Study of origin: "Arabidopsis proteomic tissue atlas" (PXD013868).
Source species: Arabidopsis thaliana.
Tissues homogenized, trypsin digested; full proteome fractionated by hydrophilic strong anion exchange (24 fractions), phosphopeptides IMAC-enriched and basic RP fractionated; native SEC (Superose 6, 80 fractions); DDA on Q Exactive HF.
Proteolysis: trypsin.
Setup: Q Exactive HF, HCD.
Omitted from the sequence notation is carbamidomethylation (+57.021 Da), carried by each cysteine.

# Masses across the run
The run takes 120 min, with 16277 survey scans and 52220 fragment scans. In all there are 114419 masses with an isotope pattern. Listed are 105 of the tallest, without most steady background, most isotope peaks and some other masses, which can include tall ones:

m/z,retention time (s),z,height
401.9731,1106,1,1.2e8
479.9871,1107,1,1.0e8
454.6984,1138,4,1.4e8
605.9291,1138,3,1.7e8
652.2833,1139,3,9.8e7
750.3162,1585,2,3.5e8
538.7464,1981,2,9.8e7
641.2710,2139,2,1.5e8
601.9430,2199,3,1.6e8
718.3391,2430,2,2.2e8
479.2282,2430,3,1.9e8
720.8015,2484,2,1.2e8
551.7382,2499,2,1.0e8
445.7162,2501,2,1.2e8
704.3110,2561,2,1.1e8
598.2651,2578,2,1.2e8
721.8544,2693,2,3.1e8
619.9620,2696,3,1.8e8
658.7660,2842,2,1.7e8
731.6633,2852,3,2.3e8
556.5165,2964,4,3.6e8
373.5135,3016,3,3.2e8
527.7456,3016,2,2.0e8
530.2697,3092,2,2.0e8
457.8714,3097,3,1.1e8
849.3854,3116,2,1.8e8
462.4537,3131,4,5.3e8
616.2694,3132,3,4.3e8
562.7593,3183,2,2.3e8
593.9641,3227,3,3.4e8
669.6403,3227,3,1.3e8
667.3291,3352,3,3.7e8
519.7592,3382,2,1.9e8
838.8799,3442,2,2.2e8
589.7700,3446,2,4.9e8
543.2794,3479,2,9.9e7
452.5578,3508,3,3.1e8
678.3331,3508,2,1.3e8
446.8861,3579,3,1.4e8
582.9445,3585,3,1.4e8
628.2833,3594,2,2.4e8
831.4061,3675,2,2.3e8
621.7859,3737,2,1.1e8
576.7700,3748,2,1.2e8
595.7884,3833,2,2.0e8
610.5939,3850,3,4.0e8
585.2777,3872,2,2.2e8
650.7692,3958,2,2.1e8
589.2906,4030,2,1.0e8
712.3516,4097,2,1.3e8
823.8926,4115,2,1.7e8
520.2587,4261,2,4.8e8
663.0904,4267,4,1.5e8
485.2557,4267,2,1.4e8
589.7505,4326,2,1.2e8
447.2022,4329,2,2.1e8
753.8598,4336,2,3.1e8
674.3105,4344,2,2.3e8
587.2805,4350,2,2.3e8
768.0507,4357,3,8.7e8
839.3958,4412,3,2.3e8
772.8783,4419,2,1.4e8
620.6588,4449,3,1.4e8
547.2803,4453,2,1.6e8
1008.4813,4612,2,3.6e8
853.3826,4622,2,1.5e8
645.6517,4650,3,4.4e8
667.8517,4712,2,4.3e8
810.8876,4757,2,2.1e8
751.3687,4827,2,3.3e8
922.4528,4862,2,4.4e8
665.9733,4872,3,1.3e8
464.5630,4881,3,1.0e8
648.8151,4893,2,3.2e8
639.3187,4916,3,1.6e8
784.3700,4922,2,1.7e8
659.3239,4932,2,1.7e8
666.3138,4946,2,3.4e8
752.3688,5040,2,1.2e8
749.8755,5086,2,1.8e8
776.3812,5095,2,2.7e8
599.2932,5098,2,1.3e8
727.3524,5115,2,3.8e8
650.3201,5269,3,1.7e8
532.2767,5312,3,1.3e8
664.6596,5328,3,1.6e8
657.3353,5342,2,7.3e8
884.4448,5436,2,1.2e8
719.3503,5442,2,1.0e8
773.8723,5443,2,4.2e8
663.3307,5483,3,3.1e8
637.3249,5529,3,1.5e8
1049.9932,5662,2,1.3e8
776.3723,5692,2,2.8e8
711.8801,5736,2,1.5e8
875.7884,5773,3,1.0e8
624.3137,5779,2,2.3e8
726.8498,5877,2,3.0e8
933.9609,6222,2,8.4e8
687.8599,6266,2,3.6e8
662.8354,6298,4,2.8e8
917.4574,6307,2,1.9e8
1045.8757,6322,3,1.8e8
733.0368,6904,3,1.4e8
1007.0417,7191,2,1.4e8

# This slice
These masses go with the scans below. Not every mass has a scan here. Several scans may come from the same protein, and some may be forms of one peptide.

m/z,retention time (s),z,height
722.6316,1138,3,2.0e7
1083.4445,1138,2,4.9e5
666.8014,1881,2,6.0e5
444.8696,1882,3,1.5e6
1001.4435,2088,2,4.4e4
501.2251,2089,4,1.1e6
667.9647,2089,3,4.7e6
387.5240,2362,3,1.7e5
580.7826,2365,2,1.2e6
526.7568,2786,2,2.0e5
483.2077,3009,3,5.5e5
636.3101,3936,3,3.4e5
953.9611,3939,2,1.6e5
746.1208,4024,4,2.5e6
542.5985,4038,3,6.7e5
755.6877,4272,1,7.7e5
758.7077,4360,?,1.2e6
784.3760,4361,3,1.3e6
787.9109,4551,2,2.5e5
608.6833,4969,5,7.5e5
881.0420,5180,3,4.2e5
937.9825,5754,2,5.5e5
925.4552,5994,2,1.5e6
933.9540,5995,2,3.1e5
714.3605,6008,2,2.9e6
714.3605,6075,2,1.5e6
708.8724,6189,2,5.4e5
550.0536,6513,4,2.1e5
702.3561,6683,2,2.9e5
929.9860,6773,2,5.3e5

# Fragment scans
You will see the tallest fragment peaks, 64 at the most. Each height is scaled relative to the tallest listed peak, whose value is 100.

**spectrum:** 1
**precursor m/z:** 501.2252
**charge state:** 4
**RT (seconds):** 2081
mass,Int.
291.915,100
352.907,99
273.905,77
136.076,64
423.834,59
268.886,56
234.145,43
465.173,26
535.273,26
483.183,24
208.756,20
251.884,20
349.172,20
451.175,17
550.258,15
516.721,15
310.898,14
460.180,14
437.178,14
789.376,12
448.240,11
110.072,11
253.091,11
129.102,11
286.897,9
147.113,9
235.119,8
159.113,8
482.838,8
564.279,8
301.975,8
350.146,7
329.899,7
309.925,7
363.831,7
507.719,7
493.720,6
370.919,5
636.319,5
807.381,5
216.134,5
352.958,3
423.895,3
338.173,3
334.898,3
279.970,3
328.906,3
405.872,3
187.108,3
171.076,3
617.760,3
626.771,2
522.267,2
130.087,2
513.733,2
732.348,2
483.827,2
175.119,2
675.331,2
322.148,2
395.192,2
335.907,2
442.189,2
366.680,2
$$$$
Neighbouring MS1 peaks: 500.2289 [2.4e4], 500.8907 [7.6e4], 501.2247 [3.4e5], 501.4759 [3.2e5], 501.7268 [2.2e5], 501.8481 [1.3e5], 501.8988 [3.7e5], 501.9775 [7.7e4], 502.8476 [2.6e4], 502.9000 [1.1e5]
Putative peptide: ETHDPHSDIYGGGTSVDSK
Estimated probability: 99%
Other candidates: none close
Explained peaks: 147.113 y1; 234.145 y2; 349.172 y3; 448.240 y4; 535.273 y5; 636.319 y6; 807.381 y9; 483.183 b4; 460.180 b8 2+; 516.721 b9 2+; 626.771 b11 2+; 129.102 y1-H2O; 130.087 y1-NH3; 216.134 y2-H2O; 675.331 y7-H2O; 338.173 y7-H2O 2+; 732.348 y8-H2O; 366.680 y8-H2O 2+; 789.376 y9-H2O; 395.192 y9-H2O 2+; 350.146 b3-H2O; 465.173 b4-H2O; 451.175 b8-H2O 2+; 507.719 b9-H2O 2+; 617.760 b11-H2O 2+; 322.148 int PHS; 437.178 int DPHS; 550.258 int PHSDI; 110.072 Imm-H; 136.076 Imm-Y

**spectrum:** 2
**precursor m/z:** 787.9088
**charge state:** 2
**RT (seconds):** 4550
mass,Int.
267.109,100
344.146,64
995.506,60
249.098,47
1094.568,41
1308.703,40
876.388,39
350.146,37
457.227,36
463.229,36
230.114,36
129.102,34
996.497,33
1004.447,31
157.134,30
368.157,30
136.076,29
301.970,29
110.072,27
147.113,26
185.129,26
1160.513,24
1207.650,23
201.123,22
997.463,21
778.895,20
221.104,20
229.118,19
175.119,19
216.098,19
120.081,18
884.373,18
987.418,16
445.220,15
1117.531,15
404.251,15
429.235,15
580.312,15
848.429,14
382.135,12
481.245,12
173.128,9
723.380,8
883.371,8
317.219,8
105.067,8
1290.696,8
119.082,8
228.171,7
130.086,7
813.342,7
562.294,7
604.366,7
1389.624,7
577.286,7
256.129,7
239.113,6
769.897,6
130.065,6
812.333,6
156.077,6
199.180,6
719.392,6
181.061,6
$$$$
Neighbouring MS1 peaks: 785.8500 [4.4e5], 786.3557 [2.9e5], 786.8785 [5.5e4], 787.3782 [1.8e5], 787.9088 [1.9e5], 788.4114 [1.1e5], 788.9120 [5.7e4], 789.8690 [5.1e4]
Putative peptide: EHTLVFEDSISGIK
Estimated probability: 99%
Other candidates: none close
Explained peaks: 147.113 y1; 317.219 y3; 404.251 y4; 604.366 y6; 719.392 y7; 848.429 y8; 995.506 y9; 1094.568 y10; 1207.650 y11; 1308.703 y12; 723.380 y13 2+; 267.109 b2; 368.157 b3; 481.245 b4; 580.312 b5; 129.102 y1-H2O; 130.086 y1-NH3; 1290.696 y12-H2O; 249.098 b2-H2O; 350.146 b3-H2O; 463.229 b4-H2O; 562.294 b5-H2O; 577.286 b10-H2O 2+; 239.113 a2; 778.895 precursor-H2O 2+; 173.128 int SI-CO; 201.123 int SI; 110.072 Imm-H; 120.081 Imm-F
Apparently also in the isolation window: IDDLLQSPDCLER, 2+, precursor 787.38. Ions: 175.119 y1; 229.118 b2; 344.146 b3; 457.227 b4; 876.388 y7; 1004.447 y8; 1117.531 y9

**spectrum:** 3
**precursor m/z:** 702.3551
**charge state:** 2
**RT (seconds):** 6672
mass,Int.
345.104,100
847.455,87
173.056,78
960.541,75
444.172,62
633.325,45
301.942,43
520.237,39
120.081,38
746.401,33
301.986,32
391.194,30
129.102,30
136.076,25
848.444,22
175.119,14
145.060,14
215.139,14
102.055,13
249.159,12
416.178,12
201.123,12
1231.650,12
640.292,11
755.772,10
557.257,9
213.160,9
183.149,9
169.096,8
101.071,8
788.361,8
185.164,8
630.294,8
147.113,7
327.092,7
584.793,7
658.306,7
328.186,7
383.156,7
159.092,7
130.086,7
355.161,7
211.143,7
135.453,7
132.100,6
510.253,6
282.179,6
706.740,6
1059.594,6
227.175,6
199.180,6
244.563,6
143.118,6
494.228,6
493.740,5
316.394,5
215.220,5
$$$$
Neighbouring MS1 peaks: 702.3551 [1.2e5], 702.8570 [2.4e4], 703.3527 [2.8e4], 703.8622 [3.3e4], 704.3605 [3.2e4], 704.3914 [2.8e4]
Putative peptide: GDSPSLLDEFVPK
Estimated probability: 90%
Other candidates: none close
Explained peaks: 147.113 y1; 847.455 y7; 960.541 y8; 1231.650 y11; 173.056 b2; 444.172 b5; 557.257 b6; 129.102 y1-H2O; 130.086 y1-NH3; 145.060 a2; 416.178 a5; 102.055 Imm-E; 120.081 Imm-F

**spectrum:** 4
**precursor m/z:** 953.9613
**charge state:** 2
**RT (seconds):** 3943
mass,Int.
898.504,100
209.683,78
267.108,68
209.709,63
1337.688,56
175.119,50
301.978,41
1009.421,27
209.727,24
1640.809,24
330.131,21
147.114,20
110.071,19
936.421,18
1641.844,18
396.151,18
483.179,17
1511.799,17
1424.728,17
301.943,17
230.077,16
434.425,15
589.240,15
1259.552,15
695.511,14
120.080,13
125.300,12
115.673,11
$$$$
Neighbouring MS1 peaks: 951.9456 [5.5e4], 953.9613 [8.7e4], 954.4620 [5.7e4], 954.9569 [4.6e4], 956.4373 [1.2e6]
Putative peptide: HEESSPNLDPAVEVVER
Estimated probability: 90%
Other candidates: none close
Explained peaks: 175.119 y1; 898.504 y8; 1337.688 y12; 1424.728 y13; 1511.799 y14; 1640.809 y15; 267.108 b2; 396.151 b3; 483.179 b4; 1009.421 b9; 1259.552 b12-NH3; 110.071 Imm-H

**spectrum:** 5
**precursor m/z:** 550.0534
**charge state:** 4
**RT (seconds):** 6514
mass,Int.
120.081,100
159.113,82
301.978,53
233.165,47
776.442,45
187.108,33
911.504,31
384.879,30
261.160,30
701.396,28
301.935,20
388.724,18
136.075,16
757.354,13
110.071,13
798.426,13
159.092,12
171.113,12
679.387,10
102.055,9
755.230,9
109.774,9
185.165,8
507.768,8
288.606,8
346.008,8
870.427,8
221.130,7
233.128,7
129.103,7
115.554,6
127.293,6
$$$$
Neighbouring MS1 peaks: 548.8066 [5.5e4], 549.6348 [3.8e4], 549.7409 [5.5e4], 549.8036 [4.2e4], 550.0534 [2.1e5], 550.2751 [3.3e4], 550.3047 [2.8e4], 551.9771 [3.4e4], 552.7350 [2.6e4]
Putative peptide: no reliable match

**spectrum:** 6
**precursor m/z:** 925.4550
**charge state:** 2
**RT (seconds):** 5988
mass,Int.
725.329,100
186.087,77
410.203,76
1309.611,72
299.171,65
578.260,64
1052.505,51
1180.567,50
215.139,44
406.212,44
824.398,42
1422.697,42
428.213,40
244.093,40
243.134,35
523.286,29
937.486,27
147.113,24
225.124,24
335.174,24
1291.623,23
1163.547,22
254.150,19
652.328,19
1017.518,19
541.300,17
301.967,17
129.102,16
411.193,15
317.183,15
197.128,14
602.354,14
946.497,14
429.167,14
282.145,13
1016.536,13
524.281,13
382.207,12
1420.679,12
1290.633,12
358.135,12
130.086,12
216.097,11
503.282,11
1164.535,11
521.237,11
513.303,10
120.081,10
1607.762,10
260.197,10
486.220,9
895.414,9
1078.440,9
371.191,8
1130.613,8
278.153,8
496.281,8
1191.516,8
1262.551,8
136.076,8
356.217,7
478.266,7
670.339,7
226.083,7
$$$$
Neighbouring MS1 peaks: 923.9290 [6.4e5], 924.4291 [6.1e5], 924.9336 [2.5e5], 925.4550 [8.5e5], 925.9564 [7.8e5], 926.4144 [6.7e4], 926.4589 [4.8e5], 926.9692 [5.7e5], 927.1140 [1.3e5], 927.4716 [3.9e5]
Putative peptide: ELGQLEQDLVFGDAGMK
Estimated probability: 99%
Other candidates: none close
Explained peaks: 147.113 y1; 278.153 y2; 335.174 y3; 406.212 y4; 521.237 y5; 578.260 y6; 725.329 y7; 824.398 y8; 937.486 y9; 1052.505 y10; 1180.567 y11; 1309.611 y12; 1422.697 y13; 1607.762 y15; 243.134 b2; 428.213 b4; 541.300 b5; 670.339 b6; 129.102 y1-H2O; 130.086 y1-NH3; 1163.547 y11-NH3; 225.124 b2-H2O; 282.145 b3-H2O; 410.203 b4-H2O; 411.193 b4-NH3; 523.286 b5-H2O; 652.328 b6-H2O; 895.414 b8-H2O; 215.139 a2; 513.303 a5; 186.087 int GQ; 216.097 int QD-CO; 244.093 int QD; 299.171 int LGQ; 371.191 int QLE; 486.220 int LEQD; 120.081 Imm-F

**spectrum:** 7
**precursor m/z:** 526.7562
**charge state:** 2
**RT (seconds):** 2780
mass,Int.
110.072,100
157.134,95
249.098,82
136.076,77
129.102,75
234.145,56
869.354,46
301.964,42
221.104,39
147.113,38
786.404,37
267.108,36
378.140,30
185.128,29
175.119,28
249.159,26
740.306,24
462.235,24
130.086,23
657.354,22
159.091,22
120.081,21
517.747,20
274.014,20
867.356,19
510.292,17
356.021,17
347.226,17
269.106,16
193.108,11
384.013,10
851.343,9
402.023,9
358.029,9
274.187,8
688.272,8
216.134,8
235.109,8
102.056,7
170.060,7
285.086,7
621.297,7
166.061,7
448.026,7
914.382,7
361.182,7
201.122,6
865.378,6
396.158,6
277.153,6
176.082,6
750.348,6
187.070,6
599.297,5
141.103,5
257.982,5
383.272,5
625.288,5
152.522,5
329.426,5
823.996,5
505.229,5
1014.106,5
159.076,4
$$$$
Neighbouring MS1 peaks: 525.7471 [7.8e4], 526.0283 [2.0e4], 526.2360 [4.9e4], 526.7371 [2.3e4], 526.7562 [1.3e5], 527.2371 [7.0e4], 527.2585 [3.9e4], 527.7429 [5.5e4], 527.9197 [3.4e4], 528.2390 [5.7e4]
Putative peptide: EHEFYLSK
Estimated probability: 99%
Other candidates: none close
Explained peaks: 147.113 y1; 234.145 y2; 347.226 y3; 510.292 y4; 657.354 y5; 786.404 y6; 462.235 y7 2+; 267.108 b2; 129.102 y1-H2O; 130.086 y1-NH3; 216.134 y2-H2O; 249.098 b2-H2O; 378.140 b3-H2O; 688.272 b5-H2O; 102.056 a1; 517.747 precursor-H2O 2+; 201.122 int LS; 249.159 int YL-CO; 277.153 int YL; 110.072 Imm-H; 120.081 Imm-F; 136.076 Imm-Y

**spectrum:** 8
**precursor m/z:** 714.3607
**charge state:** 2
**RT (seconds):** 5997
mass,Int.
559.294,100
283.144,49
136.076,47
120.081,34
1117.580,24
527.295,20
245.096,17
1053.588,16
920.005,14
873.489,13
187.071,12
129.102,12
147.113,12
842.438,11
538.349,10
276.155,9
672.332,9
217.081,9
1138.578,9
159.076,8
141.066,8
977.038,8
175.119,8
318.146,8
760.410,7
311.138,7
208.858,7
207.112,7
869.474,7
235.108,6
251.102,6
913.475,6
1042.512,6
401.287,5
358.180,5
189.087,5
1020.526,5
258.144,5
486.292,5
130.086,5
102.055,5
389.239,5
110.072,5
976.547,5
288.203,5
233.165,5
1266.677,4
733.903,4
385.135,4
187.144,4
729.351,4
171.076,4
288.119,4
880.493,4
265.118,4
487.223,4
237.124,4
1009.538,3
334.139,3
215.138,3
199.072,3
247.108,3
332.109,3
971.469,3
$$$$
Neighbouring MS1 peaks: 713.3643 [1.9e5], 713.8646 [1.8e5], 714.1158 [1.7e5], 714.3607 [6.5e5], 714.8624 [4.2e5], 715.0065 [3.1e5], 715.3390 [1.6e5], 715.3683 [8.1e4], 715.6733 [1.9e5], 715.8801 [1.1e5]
Putative peptide: FYPM[Oxidation]IEELIEK
Estimated probability: 60%
Other candidates: FYPM[Oxidation]IEELLEK (confidence 35%)
Explained peaks for the first candidate: 147.113 y1; 276.155 y2; 389.239 y3; 760.410 y6; 873.489 y7; 1020.526 y8; 1117.580 y9; 559.294 y9 2+; 311.138 b2; 129.102 y1-H2O; 130.086 y1-NH3; 258.144 y2-H2O; 1053.588 y9-CH4SO; 527.295 y9-CH4SO 2+; 283.144 a2; 245.096 int PM[Oxidation]; 358.180 int PM[Oxidation]I; 487.223 int PM[Oxidation]IE; 729.351 int PM[Oxidation]IEEL; 102.055 Imm-E; 120.081 Imm-F; 136.076 Imm-Y
Apparently also in the isolation window: RGLTDELGAEAM[Oxidation]M[Oxidation]FEALEK, 3+, precursor 715.01. Ions: 672.332 b6; 842.438 b8; 913.475 b9; 1042.512 b10

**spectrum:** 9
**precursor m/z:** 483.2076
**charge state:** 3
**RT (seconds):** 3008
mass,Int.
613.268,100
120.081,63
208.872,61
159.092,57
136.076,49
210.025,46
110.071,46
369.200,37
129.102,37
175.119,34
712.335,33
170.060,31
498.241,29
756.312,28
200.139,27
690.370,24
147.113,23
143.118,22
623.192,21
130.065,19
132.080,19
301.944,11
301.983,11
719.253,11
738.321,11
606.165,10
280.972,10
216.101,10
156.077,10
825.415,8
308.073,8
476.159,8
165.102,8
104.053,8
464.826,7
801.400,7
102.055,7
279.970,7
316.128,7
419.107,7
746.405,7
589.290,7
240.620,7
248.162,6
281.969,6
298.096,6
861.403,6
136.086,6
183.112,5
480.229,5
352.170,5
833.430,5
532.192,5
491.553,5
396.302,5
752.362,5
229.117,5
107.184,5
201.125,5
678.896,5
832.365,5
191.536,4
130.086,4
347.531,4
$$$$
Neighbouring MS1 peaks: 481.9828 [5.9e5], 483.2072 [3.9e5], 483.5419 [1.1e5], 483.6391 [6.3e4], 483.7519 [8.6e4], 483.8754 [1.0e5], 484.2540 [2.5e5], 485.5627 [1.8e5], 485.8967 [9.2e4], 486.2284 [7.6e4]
Putative peptide: WECM[Oxidation]IVDEGHR
Estimated probability: 99%
Other candidates: none close
Explained peaks: 175.119 y1; 369.200 y3; 498.241 y4; 613.268 y5; 712.335 y6; 825.415 y7; 316.128 b2; 476.159 b3; 623.192 b4; 352.170 y3-NH3; 480.229 y4-H2O; 240.620 y4-H2O 2+; 102.055 Imm-E; 104.053 Imm-M; 110.071 Imm-H; 159.092 Imm-W

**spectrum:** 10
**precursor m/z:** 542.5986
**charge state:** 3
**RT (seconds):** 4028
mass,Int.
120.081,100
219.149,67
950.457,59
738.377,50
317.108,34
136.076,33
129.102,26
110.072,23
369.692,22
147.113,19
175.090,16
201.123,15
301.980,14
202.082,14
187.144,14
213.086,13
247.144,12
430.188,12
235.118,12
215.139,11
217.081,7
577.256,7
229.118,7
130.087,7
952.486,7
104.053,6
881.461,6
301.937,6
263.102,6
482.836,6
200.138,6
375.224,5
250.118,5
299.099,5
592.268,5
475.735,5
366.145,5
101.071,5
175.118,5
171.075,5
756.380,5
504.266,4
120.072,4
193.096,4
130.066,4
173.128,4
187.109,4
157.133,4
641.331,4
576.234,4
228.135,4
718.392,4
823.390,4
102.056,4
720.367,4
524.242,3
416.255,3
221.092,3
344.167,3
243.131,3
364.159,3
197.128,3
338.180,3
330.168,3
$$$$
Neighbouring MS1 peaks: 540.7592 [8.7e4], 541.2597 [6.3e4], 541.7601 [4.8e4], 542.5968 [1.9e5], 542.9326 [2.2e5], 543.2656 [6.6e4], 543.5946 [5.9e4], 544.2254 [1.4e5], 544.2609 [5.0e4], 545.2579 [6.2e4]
Putative peptide: VFDSNLPDPHELDK
Estimated probability: 99%
Other candidates: none close
Explained peaks: 147.113 y1; 375.224 y3; 504.266 y4; 641.331 y5; 738.377 y6; 369.692 y6 2+; 950.457 y8; 475.735 y8 2+; 247.144 b2; 129.102 y1-H2O; 130.087 y1-NH3; 720.367 y6-H2O; 219.149 a2; 200.138 int NL-CO; 201.123 int LD-CO; 202.082 int SN; 213.086 int PD; 228.135 int NL; 229.118 int LD; 235.118 int PH; 263.102 int FD; 299.099 int DSN-H2O; 317.108 int DSN; 364.159 int PHE; 592.268 int PHELD; 102.056 Imm-E; 110.072 Imm-H; 120.081 Imm-F

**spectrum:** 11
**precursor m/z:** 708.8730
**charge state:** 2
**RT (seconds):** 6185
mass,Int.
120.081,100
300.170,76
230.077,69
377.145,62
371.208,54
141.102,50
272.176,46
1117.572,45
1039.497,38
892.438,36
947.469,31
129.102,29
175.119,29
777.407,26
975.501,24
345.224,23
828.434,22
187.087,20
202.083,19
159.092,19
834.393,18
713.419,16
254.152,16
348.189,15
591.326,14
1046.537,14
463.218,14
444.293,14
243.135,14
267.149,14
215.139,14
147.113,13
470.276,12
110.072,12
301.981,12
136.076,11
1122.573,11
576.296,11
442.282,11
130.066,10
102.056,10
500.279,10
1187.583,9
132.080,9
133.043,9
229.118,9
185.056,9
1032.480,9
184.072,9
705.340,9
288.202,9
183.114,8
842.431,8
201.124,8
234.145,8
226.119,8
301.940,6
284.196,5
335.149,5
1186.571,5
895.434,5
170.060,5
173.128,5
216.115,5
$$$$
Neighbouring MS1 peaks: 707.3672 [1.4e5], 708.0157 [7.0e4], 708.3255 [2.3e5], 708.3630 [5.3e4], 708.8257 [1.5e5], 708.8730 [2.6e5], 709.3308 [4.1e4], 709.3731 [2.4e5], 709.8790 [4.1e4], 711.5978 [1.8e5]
Putative peptide: LWAVLEELDNKS
Estimated probability: 99%
Other candidates: none close
Explained peaks: 234.145 y2; 348.189 y3; 463.218 y4; 576.296 y5; 705.340 y6; 834.393 y7; 947.469 y8; 1046.537 y9; 1117.572 y10; 300.170 b2; 371.208 b3; 470.276 b4; 272.176 a2; 442.282 a4; 284.196 int AVL; 102.056 Imm-E; 159.092 Imm-W
Apparently also in the isolation window: NDFFDWM[Oxidation]VGIR, 2+, precursor 708.32. Ions: 175.119 y1; 230.077 b2; 288.202 y2; 345.224 y3; 377.145 b3; 444.293 y4; 591.326 y5; 777.407 y6; 892.438 y7; 1039.497 y8; 1186.571 y9

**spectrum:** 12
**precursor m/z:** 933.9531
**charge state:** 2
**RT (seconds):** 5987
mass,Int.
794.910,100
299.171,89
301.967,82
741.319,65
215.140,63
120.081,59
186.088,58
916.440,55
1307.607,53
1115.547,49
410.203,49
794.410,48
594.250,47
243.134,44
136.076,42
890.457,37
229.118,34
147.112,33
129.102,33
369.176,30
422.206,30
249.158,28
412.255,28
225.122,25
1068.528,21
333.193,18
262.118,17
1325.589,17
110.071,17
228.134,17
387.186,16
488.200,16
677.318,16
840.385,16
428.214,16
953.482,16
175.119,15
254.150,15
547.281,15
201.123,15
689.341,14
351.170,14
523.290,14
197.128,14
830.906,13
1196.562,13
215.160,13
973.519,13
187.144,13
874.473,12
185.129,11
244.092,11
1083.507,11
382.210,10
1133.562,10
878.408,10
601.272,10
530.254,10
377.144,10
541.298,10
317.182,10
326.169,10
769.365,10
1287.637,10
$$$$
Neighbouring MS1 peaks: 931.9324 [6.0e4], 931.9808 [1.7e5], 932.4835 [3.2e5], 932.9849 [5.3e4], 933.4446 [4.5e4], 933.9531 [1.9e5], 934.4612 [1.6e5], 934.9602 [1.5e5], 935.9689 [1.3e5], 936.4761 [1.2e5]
Putative peptide: ELGQLEQDLVFGDAGM[Oxidation]K with an M+1 precursor
Estimated probability: 99%
Other candidates: none close
Explained peaks: 147.112 y1; 351.170 y3; 422.206 y4; 594.250 y6; 741.319 y7; 840.385 y8; 953.482 y9; 1196.562 y11; 1325.589 y12; 243.134 b2; 428.214 b4; 541.298 b5; 129.102 y1-H2O; 530.254 y6-CH4SO; 1307.607 y12-H2O; 225.122 b2-H2O; 410.203 b4-H2O; 523.290 b5-H2O; 215.140 a2; 244.092 int GDA; 299.171 int LGQ; 412.255 int LGQL; 120.081 Imm-F

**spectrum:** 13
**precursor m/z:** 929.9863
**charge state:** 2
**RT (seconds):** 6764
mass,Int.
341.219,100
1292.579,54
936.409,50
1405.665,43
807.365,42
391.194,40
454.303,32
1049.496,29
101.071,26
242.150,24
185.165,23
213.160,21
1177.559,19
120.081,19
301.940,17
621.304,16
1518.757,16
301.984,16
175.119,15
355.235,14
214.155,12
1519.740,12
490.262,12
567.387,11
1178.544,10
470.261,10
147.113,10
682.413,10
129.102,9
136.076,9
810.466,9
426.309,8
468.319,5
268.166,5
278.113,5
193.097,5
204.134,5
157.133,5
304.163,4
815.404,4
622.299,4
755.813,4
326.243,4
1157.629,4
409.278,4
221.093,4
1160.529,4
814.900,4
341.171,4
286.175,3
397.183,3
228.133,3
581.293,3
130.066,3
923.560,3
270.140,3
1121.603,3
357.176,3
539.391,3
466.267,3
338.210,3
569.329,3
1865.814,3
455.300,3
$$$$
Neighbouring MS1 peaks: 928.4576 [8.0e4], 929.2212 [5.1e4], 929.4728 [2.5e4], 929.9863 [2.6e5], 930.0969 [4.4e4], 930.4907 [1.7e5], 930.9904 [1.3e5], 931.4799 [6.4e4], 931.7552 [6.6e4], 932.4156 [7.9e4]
Putative peptide: VLQILDQLEGEMVSER
Estimated probability: 99%
Other candidates: none close
Explained peaks: 175.119 y1; 304.163 y2; 391.194 y3; 490.262 y4; 621.304 y5; 807.365 y7; 936.409 y8; 1049.496 y9; 1177.559 y10; 1292.579 y11; 1405.665 y12; 1518.757 y13; 213.160 b2; 341.219 b3; 454.303 b4; 567.387 b5; 682.413 b6; 810.466 b7; 923.560 b8; 1160.529 y10-NH3; 814.900 y14-H2O 2+; 185.165 a2; 426.309 a4; 539.391 a5; 214.155 int LQ-CO; 242.150 int LQ; 355.235 int LQI; 357.176 int LDQ; 468.319 int LQIL; 470.261 int QILD; 101.071 Imm-Q; 815.404 y14-H2O 2+ M+1

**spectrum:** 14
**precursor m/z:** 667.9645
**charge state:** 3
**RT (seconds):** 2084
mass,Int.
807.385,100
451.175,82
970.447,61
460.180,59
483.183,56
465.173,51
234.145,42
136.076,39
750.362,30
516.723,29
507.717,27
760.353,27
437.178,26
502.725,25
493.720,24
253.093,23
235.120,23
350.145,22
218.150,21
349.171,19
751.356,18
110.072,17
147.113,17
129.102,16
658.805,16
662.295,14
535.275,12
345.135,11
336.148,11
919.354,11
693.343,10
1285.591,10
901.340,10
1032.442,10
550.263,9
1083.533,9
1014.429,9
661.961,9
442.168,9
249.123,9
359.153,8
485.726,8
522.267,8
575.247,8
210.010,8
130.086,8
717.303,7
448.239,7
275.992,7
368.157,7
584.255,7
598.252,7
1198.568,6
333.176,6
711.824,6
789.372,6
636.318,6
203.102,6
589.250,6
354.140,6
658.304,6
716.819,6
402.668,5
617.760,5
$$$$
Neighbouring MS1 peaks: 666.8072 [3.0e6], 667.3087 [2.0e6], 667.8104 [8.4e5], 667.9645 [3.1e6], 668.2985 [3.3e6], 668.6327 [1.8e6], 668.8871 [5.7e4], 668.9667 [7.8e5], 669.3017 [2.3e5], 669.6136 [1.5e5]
The same neutral mass as scan 1, at another charge and at about the same time. Shared peaks include scan 1's b9 2+, y1, y2, y3, y4, y5, y6 and y9.
Putative peptide: ETHDPHSDIYGGGTSVDSK
Estimated probability: 99%
Other candidates: none close
Explained peaks: 147.113 y1; 234.145 y2; 349.171 y3; 448.239 y4; 535.275 y5; 636.318 y6; 693.343 y7; 750.362 y8; 807.385 y9; 970.447 y10; 485.726 y10 2+; 1083.533 y11; 1198.568 y12; 1285.591 y13; 711.824 y14 2+; 760.353 y15 2+; 368.157 b3; 483.183 b4; 717.303 b6; 359.153 b6 2+; 402.668 b7 2+; 919.354 b8; 460.180 b8 2+; 1032.442 b9; 516.723 b9 2+; 598.252 b10 2+; 129.102 y1-H2O; 130.086 y1-NH3; 789.372 y9-H2O; 751.356 y15-H2O 2+; 350.145 b3-H2O; 465.173 b4-H2O; 901.340 b8-H2O; 451.175 b8-H2O 2+; 1014.429 b9-H2O; 507.717 b9-H2O 2+; 589.250 b10-H2O 2+; 617.760 b11-H2O 2+; 203.102 a2; 661.961 precursor-H2O 3+; 662.295 precursor-NH3 3+; 235.120 int PH; 253.093 int HD; 354.140 int THD; 437.178 int DPHS; 550.263 int PHSDI; 110.072 Imm-H; 136.076 Imm-Y

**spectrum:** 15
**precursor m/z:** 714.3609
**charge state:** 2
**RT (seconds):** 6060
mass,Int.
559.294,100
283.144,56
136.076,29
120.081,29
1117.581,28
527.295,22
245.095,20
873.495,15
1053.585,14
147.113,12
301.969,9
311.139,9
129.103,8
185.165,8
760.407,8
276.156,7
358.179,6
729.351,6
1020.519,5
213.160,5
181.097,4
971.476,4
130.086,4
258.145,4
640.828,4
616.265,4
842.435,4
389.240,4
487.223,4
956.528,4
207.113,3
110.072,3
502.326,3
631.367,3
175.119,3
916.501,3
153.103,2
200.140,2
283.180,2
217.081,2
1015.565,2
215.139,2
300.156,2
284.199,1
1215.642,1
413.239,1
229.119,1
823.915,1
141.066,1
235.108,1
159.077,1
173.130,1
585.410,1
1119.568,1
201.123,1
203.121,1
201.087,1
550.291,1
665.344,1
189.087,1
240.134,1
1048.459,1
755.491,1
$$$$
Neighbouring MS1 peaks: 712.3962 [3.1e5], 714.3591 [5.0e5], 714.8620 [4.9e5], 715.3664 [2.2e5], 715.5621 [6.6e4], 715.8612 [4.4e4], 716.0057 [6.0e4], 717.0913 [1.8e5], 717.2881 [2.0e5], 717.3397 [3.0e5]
Putative peptide: FYPM[Oxidation]IEELIEK
Estimated probability: 60%
Other candidates: FYPM[Oxidation]IEELLEK (confidence 35%)
Explained peaks for the first candidate: 147.113 y1; 276.156 y2; 389.240 y3; 502.326 y4; 631.367 y5; 760.407 y6; 873.495 y7; 1117.581 y9; 559.294 y9 2+; 640.828 y10 2+; 311.139 b2; 129.103 y1-H2O; 130.086 y1-NH3; 258.145 y2-H2O; 956.528 y8-CH4SO; 1053.585 y9-CH4SO; 527.295 y9-CH4SO 2+; 550.291 y9-H2O 2+; 283.144 a2; 245.095 int PM[Oxidation]; 358.179 int PM[Oxidation]I; 487.223 int PM[Oxidation]IE; 616.265 int PM[Oxidation]IEE; 729.351 int PM[Oxidation]IEEL; 120.081 Imm-F; 136.076 Imm-Y

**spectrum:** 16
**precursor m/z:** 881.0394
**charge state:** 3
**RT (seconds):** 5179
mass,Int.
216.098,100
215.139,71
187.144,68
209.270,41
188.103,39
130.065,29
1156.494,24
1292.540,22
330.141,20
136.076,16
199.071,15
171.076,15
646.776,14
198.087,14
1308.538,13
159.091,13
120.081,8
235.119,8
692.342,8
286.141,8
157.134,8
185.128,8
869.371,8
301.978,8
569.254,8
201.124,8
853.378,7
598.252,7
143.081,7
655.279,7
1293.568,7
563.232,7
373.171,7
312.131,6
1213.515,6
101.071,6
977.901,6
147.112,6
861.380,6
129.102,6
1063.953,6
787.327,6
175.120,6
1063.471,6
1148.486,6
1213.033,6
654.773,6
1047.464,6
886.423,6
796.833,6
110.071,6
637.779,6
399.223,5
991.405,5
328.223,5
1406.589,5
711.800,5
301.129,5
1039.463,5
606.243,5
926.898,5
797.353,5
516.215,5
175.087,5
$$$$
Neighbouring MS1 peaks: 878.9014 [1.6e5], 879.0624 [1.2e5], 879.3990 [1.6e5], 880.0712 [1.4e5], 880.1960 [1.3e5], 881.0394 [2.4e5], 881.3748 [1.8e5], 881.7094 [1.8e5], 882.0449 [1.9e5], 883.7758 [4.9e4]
Putative peptide: no confident match

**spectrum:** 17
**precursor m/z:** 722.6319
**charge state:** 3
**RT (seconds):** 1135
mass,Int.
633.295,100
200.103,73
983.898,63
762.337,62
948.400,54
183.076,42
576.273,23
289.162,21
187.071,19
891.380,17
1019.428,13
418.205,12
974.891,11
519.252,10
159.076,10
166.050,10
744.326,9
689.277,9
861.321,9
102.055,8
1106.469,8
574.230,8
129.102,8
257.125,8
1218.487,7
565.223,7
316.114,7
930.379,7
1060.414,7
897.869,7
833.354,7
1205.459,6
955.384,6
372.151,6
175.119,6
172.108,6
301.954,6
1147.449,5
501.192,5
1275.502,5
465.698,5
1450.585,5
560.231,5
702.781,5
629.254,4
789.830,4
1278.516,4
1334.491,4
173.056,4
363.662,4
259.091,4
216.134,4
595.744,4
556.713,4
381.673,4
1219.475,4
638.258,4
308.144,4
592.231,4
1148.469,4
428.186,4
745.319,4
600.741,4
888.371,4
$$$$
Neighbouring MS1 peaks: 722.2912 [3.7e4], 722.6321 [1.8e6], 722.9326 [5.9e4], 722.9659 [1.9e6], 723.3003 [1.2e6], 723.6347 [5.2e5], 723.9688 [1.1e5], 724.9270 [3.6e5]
Putative peptide: AQGDESKGDGDSAGEEGGTENR
Estimated probability: 99%
Other candidates: none close
Explained peaks: 175.119 y1; 289.162 y2; 418.205 y3; 519.252 y4; 576.273 y5; 633.295 y6; 762.337 y7; 381.673 y7 2+; 891.380 y8; 948.400 y9; 1106.469 y11; 1278.516 y13; 789.830 y16 2+; 833.354 y17 2+; 897.869 y18 2+; 955.384 y19 2+; 983.898 y20 2+; 200.103 b2; 257.125 b3; 372.151 b4; 501.192 b5; 888.371 b9; 1060.414 b11; 1147.449 b12; 574.230 b12 2+; 1218.487 b13; 1275.502 b14; 638.258 b14 2+; 702.781 b15 2+; 308.144 y6-H2O 2+; 744.326 y7-H2O; 465.698 y9-H2O 2+; 974.891 y20-H2O 2+; 183.076 b2-NH3; 565.223 b12-H2O 2+; 600.741 b13-H2O 2+; 629.254 b14-H2O 2+; 172.108 a2; 159.076 int SA; 173.056 int GD; 187.071 int GE; 216.134 int SK; 259.091 int EE; 316.114 int GEE; 102.055 Imm-E

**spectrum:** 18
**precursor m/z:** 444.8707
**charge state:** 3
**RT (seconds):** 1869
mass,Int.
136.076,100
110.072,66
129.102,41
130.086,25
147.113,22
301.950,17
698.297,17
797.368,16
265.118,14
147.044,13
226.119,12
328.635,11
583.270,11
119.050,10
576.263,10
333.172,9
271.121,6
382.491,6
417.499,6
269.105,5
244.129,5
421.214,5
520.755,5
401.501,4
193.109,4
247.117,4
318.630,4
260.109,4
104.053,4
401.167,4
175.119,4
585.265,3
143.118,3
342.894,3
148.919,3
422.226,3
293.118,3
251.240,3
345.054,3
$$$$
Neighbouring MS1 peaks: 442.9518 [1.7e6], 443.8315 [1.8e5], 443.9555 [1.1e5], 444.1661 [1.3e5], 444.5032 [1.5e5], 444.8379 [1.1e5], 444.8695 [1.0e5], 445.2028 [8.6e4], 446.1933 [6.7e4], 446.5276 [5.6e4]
Putative peptide: YEDKVDSYGEK
Estimated probability: 99%
Other candidates: none close
Explained peaks: 147.113 y1; 333.172 y3; 583.270 y5; 698.297 y6; 797.368 y7; 520.755 y9 2+; 585.265 y10 2+; 293.118 b2; 129.102 y1-H2O; 130.086 y1-NH3; 576.263 y10-H2O 2+; 260.109 b4-NH3 2+; 265.118 a2; 244.129 int DK; 136.076 Imm-Y

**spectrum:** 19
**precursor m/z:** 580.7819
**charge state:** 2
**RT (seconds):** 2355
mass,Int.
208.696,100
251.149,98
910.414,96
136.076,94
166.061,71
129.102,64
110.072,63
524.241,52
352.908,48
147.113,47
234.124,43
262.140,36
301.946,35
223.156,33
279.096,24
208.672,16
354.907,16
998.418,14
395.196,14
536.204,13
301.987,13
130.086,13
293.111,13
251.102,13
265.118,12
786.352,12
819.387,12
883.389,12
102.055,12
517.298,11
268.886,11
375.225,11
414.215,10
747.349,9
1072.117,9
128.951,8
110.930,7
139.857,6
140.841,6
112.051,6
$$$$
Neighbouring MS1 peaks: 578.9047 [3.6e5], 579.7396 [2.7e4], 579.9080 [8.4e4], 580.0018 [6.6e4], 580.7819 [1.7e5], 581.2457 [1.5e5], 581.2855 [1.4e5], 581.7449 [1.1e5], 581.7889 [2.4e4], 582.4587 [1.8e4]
Putative peptide: IHYDDAAIDK
Estimated probability: 99%
Other candidates: none close
Explained peaks: 147.113 y1; 262.140 y2; 375.225 y3; 517.298 y5; 747.349 y7; 910.414 y8; 524.241 y9 2+; 251.149 b2; 414.215 b3; 786.352 b7; 129.102 y1-H2O; 130.086 y1-NH3; 223.156 a2; 251.102 int YD-CO; 279.096 int YD; 110.072 Imm-H; 136.076 Imm-Y

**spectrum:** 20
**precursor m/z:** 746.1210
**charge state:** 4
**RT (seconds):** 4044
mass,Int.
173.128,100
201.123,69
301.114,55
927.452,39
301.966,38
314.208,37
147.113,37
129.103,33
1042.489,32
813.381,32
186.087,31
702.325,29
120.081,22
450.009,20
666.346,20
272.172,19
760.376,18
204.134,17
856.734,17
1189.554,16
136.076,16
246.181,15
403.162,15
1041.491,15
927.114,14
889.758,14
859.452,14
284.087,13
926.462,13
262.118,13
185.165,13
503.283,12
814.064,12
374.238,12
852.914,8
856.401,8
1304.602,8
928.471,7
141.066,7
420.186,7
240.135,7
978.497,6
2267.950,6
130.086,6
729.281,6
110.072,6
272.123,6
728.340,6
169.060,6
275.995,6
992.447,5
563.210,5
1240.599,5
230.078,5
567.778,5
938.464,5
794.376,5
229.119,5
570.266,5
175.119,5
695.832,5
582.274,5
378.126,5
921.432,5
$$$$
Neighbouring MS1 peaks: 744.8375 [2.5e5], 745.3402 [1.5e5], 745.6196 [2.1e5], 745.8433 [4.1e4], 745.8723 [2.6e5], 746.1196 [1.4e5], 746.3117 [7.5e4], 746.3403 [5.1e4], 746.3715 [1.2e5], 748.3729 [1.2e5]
Putative peptide: no confident match
Seems to contain ions of: ANDFDLM[Oxidation]YEQVK, 2+, precursor 744.84. Ions: 147.113 y1; 186.087 b2; 246.181 y2; 301.114 b3; 374.238 y3; 503.283 y4; 563.210 b5; 666.346 y5; 813.381 y6; 926.462 y7; 1041.491 y8

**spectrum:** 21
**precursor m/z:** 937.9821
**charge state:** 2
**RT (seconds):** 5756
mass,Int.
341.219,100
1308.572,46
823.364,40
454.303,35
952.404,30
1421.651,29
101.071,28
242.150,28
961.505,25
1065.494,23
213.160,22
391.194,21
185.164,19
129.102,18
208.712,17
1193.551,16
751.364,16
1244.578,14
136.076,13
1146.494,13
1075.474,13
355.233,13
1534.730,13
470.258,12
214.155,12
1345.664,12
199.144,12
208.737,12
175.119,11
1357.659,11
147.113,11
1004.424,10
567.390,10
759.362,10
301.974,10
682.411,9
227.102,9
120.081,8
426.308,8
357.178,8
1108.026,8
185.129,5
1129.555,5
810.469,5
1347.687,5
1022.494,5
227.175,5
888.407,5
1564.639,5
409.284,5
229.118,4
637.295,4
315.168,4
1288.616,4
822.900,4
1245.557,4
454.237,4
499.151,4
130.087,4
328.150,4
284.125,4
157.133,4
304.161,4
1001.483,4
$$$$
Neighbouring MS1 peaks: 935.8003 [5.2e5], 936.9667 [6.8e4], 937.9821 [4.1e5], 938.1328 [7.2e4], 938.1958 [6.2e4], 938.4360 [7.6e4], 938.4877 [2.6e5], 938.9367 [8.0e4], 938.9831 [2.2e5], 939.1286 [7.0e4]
Compared with scan 13, this peptide measures about 15.99 Da heavier. Recurring here: scan 13's b3, b4, b5, b6, b7, y1, y2 and y3. Shifted by that mass: that scan's y5 to 637.295, y7 to 823.364, y8 to 952.404, y9 to 1065.494, y10 to 1193.551.
Putative peptide: VLQILDQLEGEM[Oxidation]VSER
Estimated probability: 99%
Other candidates: none close
Explained peaks: 175.119 y1; 304.161 y2; 391.194 y3; 637.295 y5; 823.364 y7; 952.404 y8; 1065.494 y9; 1193.551 y10; 1308.572 y11; 1421.651 y12; 1534.730 y13; 213.160 b2; 341.219 b3; 454.303 b4; 567.390 b5; 682.411 b6; 810.469 b7; 888.407 y8-CH4SO; 1001.483 y9-CH4SO; 1129.555 y10-CH4SO; 1244.578 y11-CH4SO; 1357.659 y12-CH4SO; 759.362 y13-NH3 2+; 822.900 y14-H2O 2+; 185.164 a2; 426.308 a4; 214.155 int LQ-CO; 227.175 int IL; 229.118 int LD; 242.150 int LQ; 355.233 int LQI; 357.178 int LDQ; 470.258 int QILD; 101.071 Imm-Q

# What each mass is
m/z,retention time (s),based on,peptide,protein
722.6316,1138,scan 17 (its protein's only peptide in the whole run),AQGDESKGDGDSAGEEGGTENR,ATJ15 (rests on one peptide)
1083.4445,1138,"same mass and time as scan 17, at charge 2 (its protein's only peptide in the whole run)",AQGDESKGDGDSAGEEGGTENR,ATJ15 (rests on one peptide)
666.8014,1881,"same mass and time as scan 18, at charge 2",YEDKVDSYGEK,RTNLB2
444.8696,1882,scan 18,YEDKVDSYGEK,RTNLB2
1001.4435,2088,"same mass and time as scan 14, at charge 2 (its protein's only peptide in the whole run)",ETHDPHSDIYGGGTSVDSK,ATG18F (rests on one peptide)
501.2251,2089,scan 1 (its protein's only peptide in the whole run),ETHDPHSDIYGGGTSVDSK,ATG18F (rests on one peptide)
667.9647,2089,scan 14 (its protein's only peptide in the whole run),ETHDPHSDIYGGGTSVDSK,ATG18F (rests on one peptide)
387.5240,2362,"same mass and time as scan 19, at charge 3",IHYDDAAIDK,PKL
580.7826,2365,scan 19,IHYDDAAIDK,PKL
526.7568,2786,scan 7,EHEFYLSK,PKL
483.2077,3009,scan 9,WECM[Oxidation]IVDEGHR,PKL
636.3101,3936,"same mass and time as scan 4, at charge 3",HEESSPNLDPAVEVVER,RTNLB2
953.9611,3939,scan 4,HEESSPNLDPAVEVVER,RTNLB2
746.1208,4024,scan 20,unlabelled,-
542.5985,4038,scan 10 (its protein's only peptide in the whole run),VFDSNLPDPHELDK,EML2 (rests on one peptide)
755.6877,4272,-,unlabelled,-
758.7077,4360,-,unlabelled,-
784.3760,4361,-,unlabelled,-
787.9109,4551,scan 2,EHTLVFEDSISGIK,SGPP
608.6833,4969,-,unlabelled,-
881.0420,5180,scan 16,unlabelled,-
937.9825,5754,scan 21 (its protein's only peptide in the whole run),VLQILDQLEGEM[Oxidation]VSER,SH3P2 (rests on one peptide)
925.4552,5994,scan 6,ELGQLEQDLVFGDAGMK,KEU
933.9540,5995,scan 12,ELGQLEQDLVFGDAGM[Oxidation]K with an M+1 precursor,KEU
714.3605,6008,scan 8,FYPM[Oxidation]IEELIEK (I or L uncertain),KEU (or a close relative)
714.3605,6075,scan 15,FYPM[Oxidation]IEELIEK (I or L uncertain),KEU (or a close relative)
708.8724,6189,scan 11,LWAVLEELDNKS,SGPP
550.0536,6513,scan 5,unlabelled,-
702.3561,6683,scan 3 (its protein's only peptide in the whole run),GDSPSLLDEFVPK,ARM repeat superfamily protein (F4K2C1) (rests on one peptide)
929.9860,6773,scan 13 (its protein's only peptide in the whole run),VLQILDQLEGEMVSER,SH3P2 (rests on one peptide)

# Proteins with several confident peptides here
- Scans 2 and 11: 2 peptides of Haloacid dehalogenase-like hydrolase domain-containing protein Sgpp (SGPP, Q9ZVJ5). These scans cover residues 182-195 and 233-244 of its 244 residues.
- Scans 4 and 18: 2 peptides of Reticulon-like protein B2 (RTNLB2, Q9SUT9). These scans cover residues 7-23 and 230-240 of its 271 residues.
- Scans 6, 8, 12 and 15: 2 peptides of SNARE-interacting protein KEULE (KEU, Q9C5X3). These scans cover residues 398-414 and 516-526 of its 666 residues. 1 of the peptides could also come from a close relative.
- Scans 7, 9 and 19: 3 peptides of CHD3-type chromatin-remodeling factor PICKLE (PKL, Q9S775). These scans cover residues 363-370, 416-426 and 782-791 of its 1384 residues.